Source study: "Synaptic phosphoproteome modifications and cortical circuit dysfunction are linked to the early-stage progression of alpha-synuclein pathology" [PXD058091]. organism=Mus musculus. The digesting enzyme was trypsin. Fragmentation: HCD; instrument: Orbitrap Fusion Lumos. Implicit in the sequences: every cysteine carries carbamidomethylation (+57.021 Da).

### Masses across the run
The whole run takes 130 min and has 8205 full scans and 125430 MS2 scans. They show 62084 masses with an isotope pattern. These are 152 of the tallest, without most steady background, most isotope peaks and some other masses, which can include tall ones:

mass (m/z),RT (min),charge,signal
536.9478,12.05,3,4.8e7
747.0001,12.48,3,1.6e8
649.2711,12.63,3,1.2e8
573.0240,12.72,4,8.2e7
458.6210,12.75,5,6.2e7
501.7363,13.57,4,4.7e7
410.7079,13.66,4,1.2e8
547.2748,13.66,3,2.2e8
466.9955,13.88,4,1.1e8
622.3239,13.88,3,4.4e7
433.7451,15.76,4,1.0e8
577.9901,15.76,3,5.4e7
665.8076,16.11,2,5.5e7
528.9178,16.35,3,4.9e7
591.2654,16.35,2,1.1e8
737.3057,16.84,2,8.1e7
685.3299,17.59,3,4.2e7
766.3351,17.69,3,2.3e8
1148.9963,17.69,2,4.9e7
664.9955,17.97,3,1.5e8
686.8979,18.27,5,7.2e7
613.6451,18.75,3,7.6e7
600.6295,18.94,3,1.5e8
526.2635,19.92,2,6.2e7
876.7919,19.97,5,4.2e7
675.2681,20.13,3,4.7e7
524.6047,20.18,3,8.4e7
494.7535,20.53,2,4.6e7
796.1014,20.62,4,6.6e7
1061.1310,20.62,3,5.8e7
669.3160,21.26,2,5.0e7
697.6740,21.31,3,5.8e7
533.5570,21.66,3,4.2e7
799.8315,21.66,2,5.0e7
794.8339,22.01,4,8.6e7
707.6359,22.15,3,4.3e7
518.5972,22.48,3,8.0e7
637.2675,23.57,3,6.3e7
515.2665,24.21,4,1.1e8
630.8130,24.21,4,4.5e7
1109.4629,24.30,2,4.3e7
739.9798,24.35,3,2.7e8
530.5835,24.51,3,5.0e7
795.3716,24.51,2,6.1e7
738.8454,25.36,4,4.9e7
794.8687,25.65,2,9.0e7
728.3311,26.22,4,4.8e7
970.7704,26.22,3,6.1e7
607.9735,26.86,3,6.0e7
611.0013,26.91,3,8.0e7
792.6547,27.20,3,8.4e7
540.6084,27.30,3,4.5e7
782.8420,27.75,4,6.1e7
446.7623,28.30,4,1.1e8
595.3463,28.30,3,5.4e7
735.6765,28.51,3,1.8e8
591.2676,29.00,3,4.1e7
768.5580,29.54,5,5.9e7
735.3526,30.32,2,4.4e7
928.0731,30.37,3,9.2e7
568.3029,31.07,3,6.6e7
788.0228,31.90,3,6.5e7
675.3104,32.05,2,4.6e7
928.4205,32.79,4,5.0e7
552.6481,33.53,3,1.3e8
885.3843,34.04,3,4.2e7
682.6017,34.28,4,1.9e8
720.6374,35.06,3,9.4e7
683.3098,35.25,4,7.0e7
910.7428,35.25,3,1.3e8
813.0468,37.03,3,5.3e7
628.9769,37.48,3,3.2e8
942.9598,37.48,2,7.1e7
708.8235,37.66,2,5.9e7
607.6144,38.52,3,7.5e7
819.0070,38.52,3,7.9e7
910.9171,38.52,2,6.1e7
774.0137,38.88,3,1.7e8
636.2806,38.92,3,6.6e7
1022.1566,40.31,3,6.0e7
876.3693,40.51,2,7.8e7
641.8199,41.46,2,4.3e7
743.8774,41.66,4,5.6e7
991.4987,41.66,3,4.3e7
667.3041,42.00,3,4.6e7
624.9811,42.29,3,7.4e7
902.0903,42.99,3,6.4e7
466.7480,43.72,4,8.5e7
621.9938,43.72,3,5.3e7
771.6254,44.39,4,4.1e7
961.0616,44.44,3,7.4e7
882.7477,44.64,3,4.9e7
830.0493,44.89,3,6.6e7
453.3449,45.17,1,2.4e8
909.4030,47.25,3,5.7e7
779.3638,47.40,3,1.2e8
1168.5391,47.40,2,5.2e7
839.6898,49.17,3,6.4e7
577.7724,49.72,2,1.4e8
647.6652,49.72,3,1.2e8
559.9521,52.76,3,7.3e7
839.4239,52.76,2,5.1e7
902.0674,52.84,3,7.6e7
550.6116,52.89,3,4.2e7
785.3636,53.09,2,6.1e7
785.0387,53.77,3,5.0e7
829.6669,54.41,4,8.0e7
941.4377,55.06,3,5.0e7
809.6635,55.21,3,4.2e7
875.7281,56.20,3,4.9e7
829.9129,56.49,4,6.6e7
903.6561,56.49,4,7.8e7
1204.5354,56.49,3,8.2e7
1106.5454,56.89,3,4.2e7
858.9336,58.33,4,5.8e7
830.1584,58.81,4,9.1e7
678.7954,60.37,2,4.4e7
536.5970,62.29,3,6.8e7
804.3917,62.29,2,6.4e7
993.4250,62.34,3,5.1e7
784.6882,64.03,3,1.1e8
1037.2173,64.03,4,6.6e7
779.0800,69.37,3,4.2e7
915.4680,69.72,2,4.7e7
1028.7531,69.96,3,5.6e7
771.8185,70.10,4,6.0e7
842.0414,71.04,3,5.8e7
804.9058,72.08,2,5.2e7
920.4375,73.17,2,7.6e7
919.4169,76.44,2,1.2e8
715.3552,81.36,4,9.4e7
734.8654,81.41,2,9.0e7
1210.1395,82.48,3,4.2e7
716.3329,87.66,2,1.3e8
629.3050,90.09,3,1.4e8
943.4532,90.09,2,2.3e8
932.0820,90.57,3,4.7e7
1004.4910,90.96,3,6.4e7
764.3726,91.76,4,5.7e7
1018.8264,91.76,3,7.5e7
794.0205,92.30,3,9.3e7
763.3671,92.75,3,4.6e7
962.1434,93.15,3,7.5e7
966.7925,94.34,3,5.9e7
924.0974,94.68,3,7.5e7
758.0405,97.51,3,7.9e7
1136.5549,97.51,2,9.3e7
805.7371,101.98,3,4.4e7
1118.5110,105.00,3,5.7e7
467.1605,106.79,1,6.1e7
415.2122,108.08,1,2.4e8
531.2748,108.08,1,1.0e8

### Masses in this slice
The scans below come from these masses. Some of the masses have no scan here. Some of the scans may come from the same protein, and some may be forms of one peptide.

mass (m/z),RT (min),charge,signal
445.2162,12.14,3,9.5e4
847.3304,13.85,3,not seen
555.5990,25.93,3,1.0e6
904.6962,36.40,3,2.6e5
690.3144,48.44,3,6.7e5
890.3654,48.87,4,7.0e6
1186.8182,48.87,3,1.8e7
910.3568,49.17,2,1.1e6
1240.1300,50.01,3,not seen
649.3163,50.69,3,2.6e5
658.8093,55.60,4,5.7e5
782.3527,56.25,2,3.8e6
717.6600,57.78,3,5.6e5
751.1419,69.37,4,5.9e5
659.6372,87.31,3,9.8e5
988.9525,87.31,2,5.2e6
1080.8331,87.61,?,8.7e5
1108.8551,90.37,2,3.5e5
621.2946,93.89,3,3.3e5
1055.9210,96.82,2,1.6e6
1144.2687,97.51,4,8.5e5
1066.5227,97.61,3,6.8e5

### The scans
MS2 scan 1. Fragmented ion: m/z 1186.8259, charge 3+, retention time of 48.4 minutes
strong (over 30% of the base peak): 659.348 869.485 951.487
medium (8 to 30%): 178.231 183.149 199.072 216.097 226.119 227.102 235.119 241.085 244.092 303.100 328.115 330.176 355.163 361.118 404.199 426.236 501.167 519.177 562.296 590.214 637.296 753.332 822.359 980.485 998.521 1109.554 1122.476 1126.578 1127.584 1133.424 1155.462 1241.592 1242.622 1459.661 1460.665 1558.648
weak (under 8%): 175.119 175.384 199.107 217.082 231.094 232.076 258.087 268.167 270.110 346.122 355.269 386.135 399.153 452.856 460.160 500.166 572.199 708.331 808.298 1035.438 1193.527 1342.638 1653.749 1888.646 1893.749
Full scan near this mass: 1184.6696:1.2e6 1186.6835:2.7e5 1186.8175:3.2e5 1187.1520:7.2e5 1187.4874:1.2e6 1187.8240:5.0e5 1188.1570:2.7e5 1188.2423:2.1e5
Likeliest peptide: SQSELDDQHDYDS[Phospho]VASDEDTDQEPLPSAGATR
Estimated confidence: 0.30
Alternatives: SQSELDDQHDYDSVAS[Phospho]DEDTDQEPLPSAGATR (0.25); SQSELDDQHDY[Phospho]DSVASDEDTDQEPLPSAGATR (0.15); SQS[Phospho]ELDDQHDYDSVASDEDTDQEPLPSAGATR (0.15)
Localization is not certain.
Assigned peaks, assuming the first: y9 (869.485) | y7 (659.348) | y10 (998.521) | b2 (216.097) | internal EDT-H2O (328.115) | y12 (1241.592) | y7^2+ (330.176) | internal QEP (355.163) | y9-H2O^2+ (426.236) | y6 (562.296) | y11 isotope (1127.584) | b10 (1155.462) | b2-NH3 (199.072) | y11-NH3 (1109.554) | y11 (1126.578) | y1 (175.119) | y13 (1342.638) | internal EDT (346.122)

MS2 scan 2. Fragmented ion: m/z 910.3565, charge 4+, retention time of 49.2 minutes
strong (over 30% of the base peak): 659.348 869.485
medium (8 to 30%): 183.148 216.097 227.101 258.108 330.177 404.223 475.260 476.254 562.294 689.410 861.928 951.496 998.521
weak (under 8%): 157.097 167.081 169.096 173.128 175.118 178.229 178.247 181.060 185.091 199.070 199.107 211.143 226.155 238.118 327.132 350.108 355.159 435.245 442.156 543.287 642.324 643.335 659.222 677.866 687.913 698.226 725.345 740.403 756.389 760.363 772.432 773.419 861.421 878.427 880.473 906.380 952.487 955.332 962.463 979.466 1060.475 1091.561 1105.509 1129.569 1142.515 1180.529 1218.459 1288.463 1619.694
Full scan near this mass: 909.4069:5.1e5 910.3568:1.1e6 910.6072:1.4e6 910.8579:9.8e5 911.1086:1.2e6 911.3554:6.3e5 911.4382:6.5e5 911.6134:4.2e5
Likeliest peptide: SQS[Phospho]ELDDQHDYDS[Phospho]VASDEDTDQEPLPSAGATR
Estimated confidence: 0.25
Alternatives: SQS[Phospho]ELDDQHDYDSVAS[Phospho]DEDTDQEPLPSAGATR (0.15); SQSELDDQHDYDS[Phospho]VAS[Phospho]DEDTDQEPLPSAGATR (0.10); SQS[Phospho]ELDDQHDY[Phospho]DSVASDEDTDQEPLPSAGATR (0.10)
Localization is not certain.
Assigned peaks, assuming the first: y7 (659.348) | y9 (869.485) | y7^2+ (330.177) | b2 (216.097) | y6 (562.294) | internal PL-CO (183.148) | y5 (475.260) | y4 (404.223) | y10 (998.521) | internal QE (258.108) | internal EP (227.101) | internal PL (211.143) | internal PS-H2O (167.081) | y1 (175.118) | y8 (772.432) | b2-NH3 (199.070) | internal PS (185.091) | y7-NH3 (642.324) | internal EP-CO (199.107) | internal QEP (355.159) | internal PS-CO (157.097) | y9^2+ (435.245)

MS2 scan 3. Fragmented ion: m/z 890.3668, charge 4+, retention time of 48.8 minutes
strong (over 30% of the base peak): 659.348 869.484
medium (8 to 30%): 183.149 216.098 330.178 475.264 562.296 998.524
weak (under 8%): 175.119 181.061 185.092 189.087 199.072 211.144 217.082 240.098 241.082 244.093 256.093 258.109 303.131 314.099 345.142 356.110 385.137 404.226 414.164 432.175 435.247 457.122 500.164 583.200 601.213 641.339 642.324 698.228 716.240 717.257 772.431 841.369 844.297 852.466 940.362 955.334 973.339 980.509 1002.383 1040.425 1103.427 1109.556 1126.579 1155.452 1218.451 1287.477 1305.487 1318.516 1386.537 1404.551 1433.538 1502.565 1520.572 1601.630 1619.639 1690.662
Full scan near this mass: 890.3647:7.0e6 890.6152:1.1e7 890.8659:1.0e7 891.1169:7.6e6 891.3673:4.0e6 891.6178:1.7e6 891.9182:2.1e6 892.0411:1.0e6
Likeliest peptide: SQSELDDQHDYDSVAS[Phospho]DEDTDQEPLPSAGATR
Estimated confidence: 0.80
Alternatives: SQSELDDQHDYDSVASDEDT[Phospho]DQEPLPSAGATR (0.15)
Localization is not certain.
Assigned peaks, assuming the first: y9 (869.484) | y7 (659.348) | y7^2+ (330.178) | b2 (216.098) | y6 (562.296) | internal PL-CO (183.149) | y5 (475.264) | y10 (998.524) | y4 (404.226) | internal QE (258.109) | y8 (772.431) | internal PL (211.144) | internal SE (217.082) | b12 (1433.538) | b14 (1619.639) | b14-H2O (1601.630) | y7-NH3 (642.324) | y1 (175.119) | b2-NH3 (199.072) | y7-H2O (641.339) | internal DQ (244.093) | b3 (303.131) | b11 (1318.516) | b13 (1520.572) | b13-H2O (1502.565) | b10 (1155.452) | internal QSE (345.142) | y9-NH3 (852.466) | b4-H2O (414.164) | b18-H3PO4^2+ (1002.383) | b4 (432.175) | y11 (1126.579) | b15 (1690.662) | y10-H2O (980.509) | y9^2+ (435.247) | internal PS (185.092) | y11-NH3 (1109.556) | internal SE-CO (189.087) | internal QE-H2O (240.098) | b9 (1040.425)

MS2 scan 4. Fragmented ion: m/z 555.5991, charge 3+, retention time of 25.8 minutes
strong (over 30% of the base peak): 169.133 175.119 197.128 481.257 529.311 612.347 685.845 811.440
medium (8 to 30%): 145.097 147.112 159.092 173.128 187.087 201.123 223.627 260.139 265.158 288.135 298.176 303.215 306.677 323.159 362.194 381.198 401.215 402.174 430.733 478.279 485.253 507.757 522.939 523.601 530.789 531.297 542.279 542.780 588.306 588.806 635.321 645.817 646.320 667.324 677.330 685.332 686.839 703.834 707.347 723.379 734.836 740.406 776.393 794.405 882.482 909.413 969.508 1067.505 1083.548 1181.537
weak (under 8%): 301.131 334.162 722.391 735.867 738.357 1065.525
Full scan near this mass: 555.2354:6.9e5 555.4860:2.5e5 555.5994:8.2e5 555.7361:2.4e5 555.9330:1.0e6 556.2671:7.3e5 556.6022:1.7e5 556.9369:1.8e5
Likeliest peptide: PVTWNSAAQT[Phospho]PERK
Estimated confidence: 0.99
Assigned peaks: a2 (169.133) | y4 (529.311) | y12-H3PO4^2+ (685.845) | b2 (197.128) | y5-H3PO4 (612.347) | y7-H3PO4 (811.440) | y6-H3PO4 (740.406) | internal TW (288.135) | y4^2+ (265.158) | internal TW-CO (260.139) | y12^2+ (734.836) | y10-H3PO4 (1083.548) | y9-H3PO4 (969.508) | internal VT-CO (173.128) | y7 (909.413) | y5-H3PO4^2+ (306.677) | y11-H3PO4^2+ (635.321) | internal VT (201.123) | imm W (159.092) | y9 (1067.505) | prec-H3PO4^3+ (522.939) | b6-H2O (667.324) | b3 (298.176) | y2 (303.215) | y10-H3PO4^2+ isotope (542.780) | y10 (1181.537) | y1 (147.112) | y8-H3PO4 (882.482) | y10-H3PO4^2+ (542.279) | y9-H3PO4^2+ (485.253) | b6 (685.332) | internal WN (301.131) | b7-H2O (738.357)

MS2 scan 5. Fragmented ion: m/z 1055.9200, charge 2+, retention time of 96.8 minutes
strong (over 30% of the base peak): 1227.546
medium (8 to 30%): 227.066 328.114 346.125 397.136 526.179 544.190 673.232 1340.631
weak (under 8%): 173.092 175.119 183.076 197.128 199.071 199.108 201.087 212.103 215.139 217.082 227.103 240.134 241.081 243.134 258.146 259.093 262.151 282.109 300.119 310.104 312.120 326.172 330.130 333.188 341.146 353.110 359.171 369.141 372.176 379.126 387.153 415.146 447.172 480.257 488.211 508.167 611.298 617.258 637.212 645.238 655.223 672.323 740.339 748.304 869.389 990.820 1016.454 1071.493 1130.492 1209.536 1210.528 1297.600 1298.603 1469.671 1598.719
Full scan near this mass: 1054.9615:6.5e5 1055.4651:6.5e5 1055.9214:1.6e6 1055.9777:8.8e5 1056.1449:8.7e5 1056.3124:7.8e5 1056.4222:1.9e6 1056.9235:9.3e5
Likeliest peptide: [Acetyl]-SDTS[Phospho]EEIPNFEEMFASR
Estimated confidence: 0.70
Alternatives: [Acetyl]-S[Phospho]DTSEEIPNFEEMFASR (0.25); [Acetyl]-SDT[Phospho]SEEIPNFEEMFASR (0.05)
Localization is not certain.
Assigned peaks, assuming the first: y10 (1227.546) | b6-H3PO4 (673.232) | b3-H2O (328.114) | b3 (346.125) | y11 (1340.631) | b5-H3PO4 (544.190) | b2-H2O (227.066) | internal EE (259.093) | b4-H3PO4 (415.146) | y12 (1469.671) | y6 (740.339) | y5 (611.298) | y10-NH3 (1210.528) | a2 (217.082) | y1 (175.119) | y3 (333.188) | y4 (480.257) | internal EI-CO (215.139) | internal PN (212.103) | y10-H2O (1209.536) | y9 (1130.492) | y8 (1016.454) | y7 (869.389) | y2 (262.151) | y13 (1598.719) | internal PNFEE (617.258) | internal EE-H2O (241.081) | internal EI (243.134) | internal PNFE (488.211) | internal PNF (359.171) | internal EEI (372.176)

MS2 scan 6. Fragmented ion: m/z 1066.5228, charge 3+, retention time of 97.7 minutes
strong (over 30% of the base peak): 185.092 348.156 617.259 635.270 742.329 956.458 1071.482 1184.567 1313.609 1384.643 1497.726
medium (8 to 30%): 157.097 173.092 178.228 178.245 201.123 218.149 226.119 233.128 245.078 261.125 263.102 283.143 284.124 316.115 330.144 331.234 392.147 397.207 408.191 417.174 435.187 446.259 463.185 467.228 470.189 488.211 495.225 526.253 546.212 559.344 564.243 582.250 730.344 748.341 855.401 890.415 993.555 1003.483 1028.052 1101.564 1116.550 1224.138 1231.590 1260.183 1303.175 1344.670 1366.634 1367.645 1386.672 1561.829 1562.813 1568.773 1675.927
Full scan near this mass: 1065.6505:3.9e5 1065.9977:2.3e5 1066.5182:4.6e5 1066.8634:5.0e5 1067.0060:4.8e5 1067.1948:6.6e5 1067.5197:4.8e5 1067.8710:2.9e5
Likeliest peptide: SPYFSASSAFS[Phospho]PTILSSDKETIEIIDLAK
Estimated confidence: 0.80
Assigned peaks: b3 (348.156) | b2 (185.092) | a2 (157.097) | y18^2+ (993.555) | y4 (446.259) | b4 (495.225) | y3 (331.234) | b5-H2O (564.243) | y2-NH3 (201.123) | y5 (559.344) | y2 (218.149) | b25-H2O^2+ (1367.645) | a4 (467.228) | y19-H3PO4^2+ (1028.052) | y14 (1561.829) | internal PYF (408.191) | y25-H3PO4^2+ (1303.175) | y23-H3PO4^2+ (1224.138) | b5 (582.250) | b3-H2O (330.144)
Apparently also in the isolation window: TAFDEAIAELDTLSEESYK, charge 2, m/z 1066.50; its peaks: b2 (173.092) | y3 (397.207) | b4 (435.187) | y4 (526.253) | b6 (635.270) | y6 (742.329) | y8 (956.458) | y9 (1071.482) | y10 (1184.567) | y11 (1313.609) | y12 (1384.643) | y13 (1497.726) | y14 (1568.773)

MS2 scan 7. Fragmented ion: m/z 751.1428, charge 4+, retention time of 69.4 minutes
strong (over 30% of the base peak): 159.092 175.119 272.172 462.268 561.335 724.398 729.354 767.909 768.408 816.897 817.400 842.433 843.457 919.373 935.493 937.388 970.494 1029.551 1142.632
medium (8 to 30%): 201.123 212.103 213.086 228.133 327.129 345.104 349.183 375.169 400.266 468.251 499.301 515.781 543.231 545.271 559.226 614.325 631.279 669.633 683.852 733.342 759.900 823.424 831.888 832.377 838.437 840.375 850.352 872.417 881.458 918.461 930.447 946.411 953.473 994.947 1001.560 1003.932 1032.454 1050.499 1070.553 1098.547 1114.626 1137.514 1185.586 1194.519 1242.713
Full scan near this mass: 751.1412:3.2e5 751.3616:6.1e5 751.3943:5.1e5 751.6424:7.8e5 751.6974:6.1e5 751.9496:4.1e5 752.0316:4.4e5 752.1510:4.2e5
Likeliest peptide: LIRPEYAWIVQPAS[Phospho]GAVSDRPGASPKR
Estimated confidence: 0.40
Alternatives: LIRPEYAWIVQPASGAVSDRPGAS[Phospho]PKR (0.35); LIRPEYAWIVQPASGAVS[Phospho]DRPGASPKR (0.15)
Localization is not certain.
Assigned peaks, assuming the first: y16-H3PO4^2+ isotope (768.408) | y16-H3PO4^2+ (767.909) | b8 (1029.551) | b7 (843.457) | y16^2+ isotope (817.400) | y16^2+ (816.897) | y1 (175.119) | imm W (159.092) | b9 (1142.632) | y18-H3PO4^2+ (881.458) | b15-H2O^2+ (872.417) | internal GAV (228.133) | y18^2+ (930.447) | b21-NH3^2+ (1185.586) | y10 (1070.553) | y3 (400.266) | a8 (1001.560) | y14-H3PO4^2+ (683.852)
Apparently also in the isolation window: HGGYQPSDEHKTDLNPDNLQGGDDLDPNYVLSSR, charge 5, m/z 751.55; its peaks: y3 (349.183) | y4 (462.268) | b5 (543.231) | y5 (561.335) | y6 (724.398) | y7 (838.437) | y8 (935.493)

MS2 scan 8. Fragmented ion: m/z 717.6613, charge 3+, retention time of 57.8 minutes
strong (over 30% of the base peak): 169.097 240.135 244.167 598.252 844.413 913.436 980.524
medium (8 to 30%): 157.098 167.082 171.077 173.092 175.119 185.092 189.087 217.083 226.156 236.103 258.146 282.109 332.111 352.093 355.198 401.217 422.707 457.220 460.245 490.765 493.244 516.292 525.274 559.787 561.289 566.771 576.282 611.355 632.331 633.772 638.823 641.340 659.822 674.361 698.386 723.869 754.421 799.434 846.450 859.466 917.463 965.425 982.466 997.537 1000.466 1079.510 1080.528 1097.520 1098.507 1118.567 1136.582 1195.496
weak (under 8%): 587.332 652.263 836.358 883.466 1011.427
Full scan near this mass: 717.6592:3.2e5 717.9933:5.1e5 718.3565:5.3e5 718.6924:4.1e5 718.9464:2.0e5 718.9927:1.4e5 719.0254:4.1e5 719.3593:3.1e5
Likeliest peptide: SEDSGIGLSASS[Phospho]PELSEHLR
Estimated confidence: 0.85
Assigned peaks: y8 (980.524) | a2 (189.087) | y5 (641.340) | y1 (175.119) | b2 (217.083) | y6 (754.421) | y9-H3PO4^2+ (525.274) | b3 (332.111) | y10-H3PO4 (1136.582) | y8^2+ (490.765) | y7 (883.466)

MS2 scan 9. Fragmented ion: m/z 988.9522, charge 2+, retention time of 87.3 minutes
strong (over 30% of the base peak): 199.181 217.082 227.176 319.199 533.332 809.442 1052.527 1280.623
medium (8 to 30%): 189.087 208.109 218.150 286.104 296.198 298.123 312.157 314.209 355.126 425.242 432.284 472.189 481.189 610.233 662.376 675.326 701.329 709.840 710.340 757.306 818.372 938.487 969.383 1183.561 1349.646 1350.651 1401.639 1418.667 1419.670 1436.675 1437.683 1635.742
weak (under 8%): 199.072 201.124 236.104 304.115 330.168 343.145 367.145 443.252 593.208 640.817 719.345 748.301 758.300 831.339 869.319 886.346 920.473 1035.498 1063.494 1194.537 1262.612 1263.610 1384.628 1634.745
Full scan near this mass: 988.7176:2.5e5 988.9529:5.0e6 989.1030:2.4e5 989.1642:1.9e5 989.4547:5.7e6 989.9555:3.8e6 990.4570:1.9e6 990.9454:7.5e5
Likeliest peptide: LISESS[Phospho]PMNEFETLTAK
Estimated confidence: 0.95
Assigned peaks: a2 (199.181) | y3 (319.199) | b2 (227.176) | y11 (1280.623) | y9 (1052.527) | internal SE (217.082) | y7 (809.442) | y5 (533.332) | y2 (218.150) | y6 (662.376) | y8 (938.487) | b3 (314.209) | b3-H2O (296.198) | internal SE-CO (189.087) | y4 (432.284) | y10 (1183.561) | y12-H3PO4 isotope (1350.651) | internal ISE-H2O (312.157) | y12-H3PO4 (1349.646) | b4-H2O (425.242) | internal PMNE (472.189) | y13-H3PO4 isotope (1437.683) | y13-H3PO4 (1436.675) | y12-H3PO4^2+ (675.326) | internal SES-H2O (286.104) | internal SES (304.115) | internal PMN (343.145) | y2-NH3 (201.124) | internal PMNEFE (748.301) | y11-NH3 (1263.610) | y11^2+ (640.817) | y11-H2O (1262.612) | y9-NH3 (1035.498) | internal ISE (330.168) | y8-H2O (920.473) | internal SE-H2O (199.072) | b4 (443.252)

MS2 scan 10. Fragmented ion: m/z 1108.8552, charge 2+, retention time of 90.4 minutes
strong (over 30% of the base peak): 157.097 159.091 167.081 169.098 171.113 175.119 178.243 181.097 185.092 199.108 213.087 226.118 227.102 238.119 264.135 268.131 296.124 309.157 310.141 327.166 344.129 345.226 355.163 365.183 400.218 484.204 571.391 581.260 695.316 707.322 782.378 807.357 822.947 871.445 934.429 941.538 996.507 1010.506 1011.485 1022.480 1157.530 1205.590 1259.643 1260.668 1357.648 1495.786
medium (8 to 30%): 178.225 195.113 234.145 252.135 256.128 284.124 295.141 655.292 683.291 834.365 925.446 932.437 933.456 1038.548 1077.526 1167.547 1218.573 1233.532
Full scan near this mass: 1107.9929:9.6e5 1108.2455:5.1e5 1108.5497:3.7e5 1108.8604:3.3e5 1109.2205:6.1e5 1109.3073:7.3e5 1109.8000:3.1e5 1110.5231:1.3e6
Likeliest peptide: none found

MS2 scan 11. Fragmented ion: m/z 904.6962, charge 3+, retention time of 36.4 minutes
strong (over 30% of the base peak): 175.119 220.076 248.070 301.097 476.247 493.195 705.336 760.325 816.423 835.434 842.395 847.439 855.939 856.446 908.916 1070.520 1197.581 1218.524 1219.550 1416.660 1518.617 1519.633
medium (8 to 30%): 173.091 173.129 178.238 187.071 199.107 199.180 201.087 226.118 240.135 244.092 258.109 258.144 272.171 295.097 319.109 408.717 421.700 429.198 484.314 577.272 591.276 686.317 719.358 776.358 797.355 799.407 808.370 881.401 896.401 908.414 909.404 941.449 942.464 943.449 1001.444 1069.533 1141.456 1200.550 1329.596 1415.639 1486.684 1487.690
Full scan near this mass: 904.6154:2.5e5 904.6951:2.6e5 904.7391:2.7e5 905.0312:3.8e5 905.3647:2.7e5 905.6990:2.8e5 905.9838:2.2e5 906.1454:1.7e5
Likeliest peptide: CSANCCEDTQASMQQVHQCIER
Estimated confidence: 0.99
Assigned peaks: y6 (842.395) | y1 (175.119) | y5 (705.336) | b3-H2O (301.097) | y9 (1197.581) | a2 (220.076) | b2 (248.070) | b3 (319.109) | y12 isotope (1487.690) | y7 (941.449) | y8 (1069.533) | y12 (1486.684) | y4 (577.272) | y11 (1415.639) | y6^2+ (421.700)

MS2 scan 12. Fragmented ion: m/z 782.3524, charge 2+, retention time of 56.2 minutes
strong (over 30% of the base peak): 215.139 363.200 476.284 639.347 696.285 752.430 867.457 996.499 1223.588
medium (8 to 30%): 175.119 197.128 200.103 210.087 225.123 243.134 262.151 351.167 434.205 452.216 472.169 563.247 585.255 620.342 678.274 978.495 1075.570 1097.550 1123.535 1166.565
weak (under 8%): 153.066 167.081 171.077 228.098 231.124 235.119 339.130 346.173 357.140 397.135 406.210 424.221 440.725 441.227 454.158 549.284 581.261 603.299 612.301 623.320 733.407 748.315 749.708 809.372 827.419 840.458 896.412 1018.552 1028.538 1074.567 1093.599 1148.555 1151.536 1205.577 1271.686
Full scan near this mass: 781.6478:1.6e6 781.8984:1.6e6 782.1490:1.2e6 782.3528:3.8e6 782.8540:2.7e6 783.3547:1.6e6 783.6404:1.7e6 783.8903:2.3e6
Likeliest peptide: ELGS[Phospho]TEDIYITSR
Estimated confidence: 0.99
Assigned peaks: y5 (639.347) | y7 (867.457) | y11-H3PO4 (1223.588) | y3 (363.200) | a2 (215.139) | y8 (996.499) | y6 (752.430) | y4 (476.284) | b2-H2O (225.123) | y9 (1097.550) | y2 (262.151) | y1 (175.119) | y10-H3PO4 (1166.565) | y8-H2O (978.495) | b2 (243.134) | y11-H3PO4^2+ (612.301) | y9^2+ (549.284) | y3-NH3 (346.173)

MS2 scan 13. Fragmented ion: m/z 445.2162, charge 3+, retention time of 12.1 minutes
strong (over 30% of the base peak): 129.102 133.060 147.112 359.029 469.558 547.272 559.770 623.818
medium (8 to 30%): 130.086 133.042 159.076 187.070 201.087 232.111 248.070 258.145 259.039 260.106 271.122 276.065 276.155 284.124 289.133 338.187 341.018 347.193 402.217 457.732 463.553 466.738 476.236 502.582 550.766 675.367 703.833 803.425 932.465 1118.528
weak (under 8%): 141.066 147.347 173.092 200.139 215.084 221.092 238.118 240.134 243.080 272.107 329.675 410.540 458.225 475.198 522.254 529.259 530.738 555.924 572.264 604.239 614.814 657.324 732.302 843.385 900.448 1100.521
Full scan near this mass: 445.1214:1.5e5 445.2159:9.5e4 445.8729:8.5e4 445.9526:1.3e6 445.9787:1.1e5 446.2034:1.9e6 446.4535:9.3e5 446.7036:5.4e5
Likeliest peptide: unassigned

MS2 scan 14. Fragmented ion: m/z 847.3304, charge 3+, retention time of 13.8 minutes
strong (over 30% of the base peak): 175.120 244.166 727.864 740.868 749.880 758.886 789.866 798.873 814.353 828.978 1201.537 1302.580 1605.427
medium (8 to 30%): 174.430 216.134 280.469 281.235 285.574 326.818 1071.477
Likeliest peptide: no reliable match

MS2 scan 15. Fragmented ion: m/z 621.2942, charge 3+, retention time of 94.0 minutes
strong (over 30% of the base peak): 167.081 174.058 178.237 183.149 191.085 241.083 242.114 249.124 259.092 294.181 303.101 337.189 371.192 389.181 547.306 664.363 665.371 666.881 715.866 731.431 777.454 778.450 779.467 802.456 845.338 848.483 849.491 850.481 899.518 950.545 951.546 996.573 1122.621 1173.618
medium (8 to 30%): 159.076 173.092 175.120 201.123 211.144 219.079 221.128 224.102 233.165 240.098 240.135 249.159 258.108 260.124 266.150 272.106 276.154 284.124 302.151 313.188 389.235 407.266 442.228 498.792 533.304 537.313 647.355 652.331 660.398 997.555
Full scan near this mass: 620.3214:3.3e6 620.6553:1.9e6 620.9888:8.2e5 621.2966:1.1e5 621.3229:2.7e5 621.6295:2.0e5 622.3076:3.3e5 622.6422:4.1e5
Likeliest peptide: [Acetyl]-MEEPLGS[Phospho]PPAALSALEK
Estimated confidence: 0.99
Assigned peaks: y14-H3PO4^2+ (666.881) | y9 (899.518) | y10 (996.573) | internal PPAA (337.189) | b1 (174.058) | b2 (303.101) | y12-H3PO4 (1122.621) | y7 (731.431) | y5 (547.306) | y8 (802.456) | y14^2+ (715.866) | y10^2+ (498.792) | y11-H3PO4^2+ (533.304) | y6 (660.398) | y2 (276.154) | y3 (389.235) | internal PPA (266.150) | internal PAA (240.135)

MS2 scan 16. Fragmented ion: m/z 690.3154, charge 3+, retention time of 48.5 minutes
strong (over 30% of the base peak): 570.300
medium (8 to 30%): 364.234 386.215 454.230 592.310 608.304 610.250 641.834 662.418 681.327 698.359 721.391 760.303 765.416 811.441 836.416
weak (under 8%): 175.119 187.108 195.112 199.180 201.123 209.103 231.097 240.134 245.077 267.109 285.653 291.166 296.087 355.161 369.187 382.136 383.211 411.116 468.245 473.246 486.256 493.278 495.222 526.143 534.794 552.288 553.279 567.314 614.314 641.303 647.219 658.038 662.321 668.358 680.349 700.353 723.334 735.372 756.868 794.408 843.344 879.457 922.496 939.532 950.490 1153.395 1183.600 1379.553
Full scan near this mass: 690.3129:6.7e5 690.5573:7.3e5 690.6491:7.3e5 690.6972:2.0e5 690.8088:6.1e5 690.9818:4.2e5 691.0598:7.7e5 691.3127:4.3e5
Likeliest peptide: AHS[Phospho]VN[Deamidated]GITEEANPTIYSGK
Estimated confidence: 0.90
Assigned peaks: y7 (765.416) | y4 (454.230) | b7 (760.303) | b8-H2O (843.344) | y8 (879.457) | y7^2+ (383.211) | y3 (291.166) | y5 (567.314) | y9 (950.490) | b7-H3PO4 (662.321) | b6 (647.219) | y6 (668.358) | y2-NH3 (187.108) | b2 (209.103)

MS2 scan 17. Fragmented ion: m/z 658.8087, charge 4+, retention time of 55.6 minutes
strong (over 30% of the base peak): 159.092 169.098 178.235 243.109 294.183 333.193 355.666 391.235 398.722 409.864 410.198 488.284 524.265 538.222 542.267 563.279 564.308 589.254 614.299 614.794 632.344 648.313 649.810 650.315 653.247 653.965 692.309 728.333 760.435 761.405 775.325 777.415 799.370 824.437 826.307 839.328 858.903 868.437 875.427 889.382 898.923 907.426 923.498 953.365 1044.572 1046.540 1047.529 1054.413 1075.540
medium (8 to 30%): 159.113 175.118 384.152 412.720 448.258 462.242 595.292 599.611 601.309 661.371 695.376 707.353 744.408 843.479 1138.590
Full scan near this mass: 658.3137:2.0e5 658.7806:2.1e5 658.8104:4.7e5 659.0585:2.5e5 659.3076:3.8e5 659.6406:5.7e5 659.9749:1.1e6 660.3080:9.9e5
Likeliest peptide: RQSS[Phospho]TADAPEAQHEPGITITEWK
Estimated confidence: 0.40
Alternatives: RQS[Phospho]STADAPEAQHEPGITITEWK (0.35); RQSST[Phospho]ADAPEAQHEPGITITEWK (0.20)
Localization is not certain.
Assigned peaks, assuming the first: y15^2+ (868.437) | b7-H3PO4 (728.333) | y9 (1044.572) | y4 (563.279) | b8-H3PO4 (799.370) | y6 (777.415) | b7 (826.307) | imm W (159.092) | b5-H3PO4 (542.267) | y2 (333.193) | y3 (462.242)

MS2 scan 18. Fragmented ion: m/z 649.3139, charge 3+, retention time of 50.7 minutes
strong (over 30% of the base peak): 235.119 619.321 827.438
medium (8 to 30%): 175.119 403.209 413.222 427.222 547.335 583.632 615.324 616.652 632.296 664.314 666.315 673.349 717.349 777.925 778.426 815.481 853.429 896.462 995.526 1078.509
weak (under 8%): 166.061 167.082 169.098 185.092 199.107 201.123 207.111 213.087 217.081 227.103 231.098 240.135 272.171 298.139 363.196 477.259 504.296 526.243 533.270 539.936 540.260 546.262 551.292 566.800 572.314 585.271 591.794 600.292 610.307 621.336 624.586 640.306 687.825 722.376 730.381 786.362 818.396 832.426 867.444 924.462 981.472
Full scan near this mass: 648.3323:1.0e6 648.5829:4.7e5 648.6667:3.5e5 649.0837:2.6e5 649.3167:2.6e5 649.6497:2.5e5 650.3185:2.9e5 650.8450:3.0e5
Likeliest peptide: SFLRDPHVS[Phospho]PGQLQER
Estimated confidence: 0.99
Assigned peaks: b5 (619.321) | y7 (827.438) | internal PH (235.119) | y11-H3PO4^2+ (615.324) | y9-H3PO4 (995.526) | y11^2+ (664.314) | y1 (175.119) | y8-H3PO4 (896.462) | prec-H3PO4^3+ (616.652) | b7^2+ (427.222) | b7 (853.429) | y10-H3PO4^2+ (566.800) | internal DP (213.087) | y6 (730.381) | b4 (504.296) | a2 (207.111) | internal DP-CO (185.092)

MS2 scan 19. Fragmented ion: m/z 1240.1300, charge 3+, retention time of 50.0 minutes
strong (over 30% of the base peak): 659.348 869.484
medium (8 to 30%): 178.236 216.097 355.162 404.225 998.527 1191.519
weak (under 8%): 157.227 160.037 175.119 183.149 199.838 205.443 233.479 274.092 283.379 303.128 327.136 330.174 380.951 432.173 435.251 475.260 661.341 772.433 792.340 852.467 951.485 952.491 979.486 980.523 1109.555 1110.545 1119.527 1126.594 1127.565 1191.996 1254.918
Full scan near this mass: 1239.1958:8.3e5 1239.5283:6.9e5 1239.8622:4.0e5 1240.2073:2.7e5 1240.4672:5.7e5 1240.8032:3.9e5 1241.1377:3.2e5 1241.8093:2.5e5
Likeliest peptide: SQSELDDQHDY[Phospho]DS[Phospho]VAS[Phospho]DEDTDQEPLPSAGATR
Estimated confidence: 0.25
Alternatives: SQSELDDQHDYDS[Phospho]VAS[Phospho]DEDT[Phospho]DQEPLPSAGATR (0.20); SQSELDDQHDY[Phospho]DS[Phospho]VASDEDT[Phospho]DQEPLPSAGATR (0.10); SQSELDDQHDY[Phospho]DSVAS[Phospho]DEDT[Phospho]DQEPLPSAGATR (0.10)
Localization is not certain.
Assigned peaks, assuming the first: y9 (869.484) | y7 (659.348) | y10 (998.527) | y4 (404.225) | b2 (216.097) | internal QEP (355.162) | y7^2+ (330.174) | y10-H2O (980.523) | y8 (772.433) | y5 (475.260) | y1 (175.119) | y11 (1126.594) | b4 (432.173) | y9-NH3 (852.467) | y9^2+ (435.251) | y11-NH3 (1109.555) | b3 (303.128)

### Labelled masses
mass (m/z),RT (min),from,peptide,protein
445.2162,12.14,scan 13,no label,-
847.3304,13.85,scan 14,no label,-
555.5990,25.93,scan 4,PVTWNSAAQT[Phospho]PERK,Rftn2
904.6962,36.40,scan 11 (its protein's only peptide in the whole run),CSANCCEDTQASMQQVHQCIER,Fam136a (rests on one peptide)
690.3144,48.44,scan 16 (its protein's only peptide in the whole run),AHS[Phospho]VN[Deamidated]GITEEANPTIYSGK,Csde1 (rests on one peptide)
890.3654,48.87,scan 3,SQSELDDQHDYDSVAS[Phospho]DEDTDQEPLPSAGATR (site uncertain),Git1
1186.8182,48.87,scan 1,SQSELDDQHDYDS[Phospho]VASDEDTDQEPLPSAGATR (site uncertain),Git1
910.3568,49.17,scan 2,SQS[Phospho]ELDDQHDYDS[Phospho]VASDEDTDQEPLPSAGATR (only a guess),"Git1, if the peptide is right"
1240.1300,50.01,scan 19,SQSELDDQHDY[Phospho]DS[Phospho]VAS[Phospho]DEDTDQEPLPSAGATR (only a guess),"Git1, if the peptide is right"
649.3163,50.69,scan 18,SFLRDPHVS[Phospho]PGQLQER,Sowahb
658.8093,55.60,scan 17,RQSS[Phospho]TADAPEAQHEPGITITEWK (site uncertain),Phkb
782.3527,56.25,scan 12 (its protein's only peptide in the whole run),ELGS[Phospho]TEDIYITSR,Daam2 (rests on one peptide)
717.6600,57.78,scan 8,SEDSGIGLSASS[Phospho]PELSEHLR,Dop1b
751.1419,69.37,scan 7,LIRPEYAWIVQPAS[Phospho]GAVSDRPGASPKR (site uncertain),Nup160
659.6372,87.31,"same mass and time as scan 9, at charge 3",LISESS[Phospho]PMNEFETLTAK,Kif21a
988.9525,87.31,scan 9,LISESS[Phospho]PMNEFETLTAK,Kif21a
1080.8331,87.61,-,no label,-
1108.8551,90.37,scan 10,no label,-
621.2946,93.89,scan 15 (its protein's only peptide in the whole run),[Acetyl]-MEEPLGS[Phospho]PPAALSALEK,Rilpl1 (rests on one peptide)
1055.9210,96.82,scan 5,[Acetyl]-SDTS[Phospho]EEIPNFEEMFASR (site uncertain),Ramac
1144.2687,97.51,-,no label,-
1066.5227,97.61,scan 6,SPYFSASSAFS[Phospho]PTILSSDKETIEIIDLAK (uncertain),"Kif21a, if the peptide is right"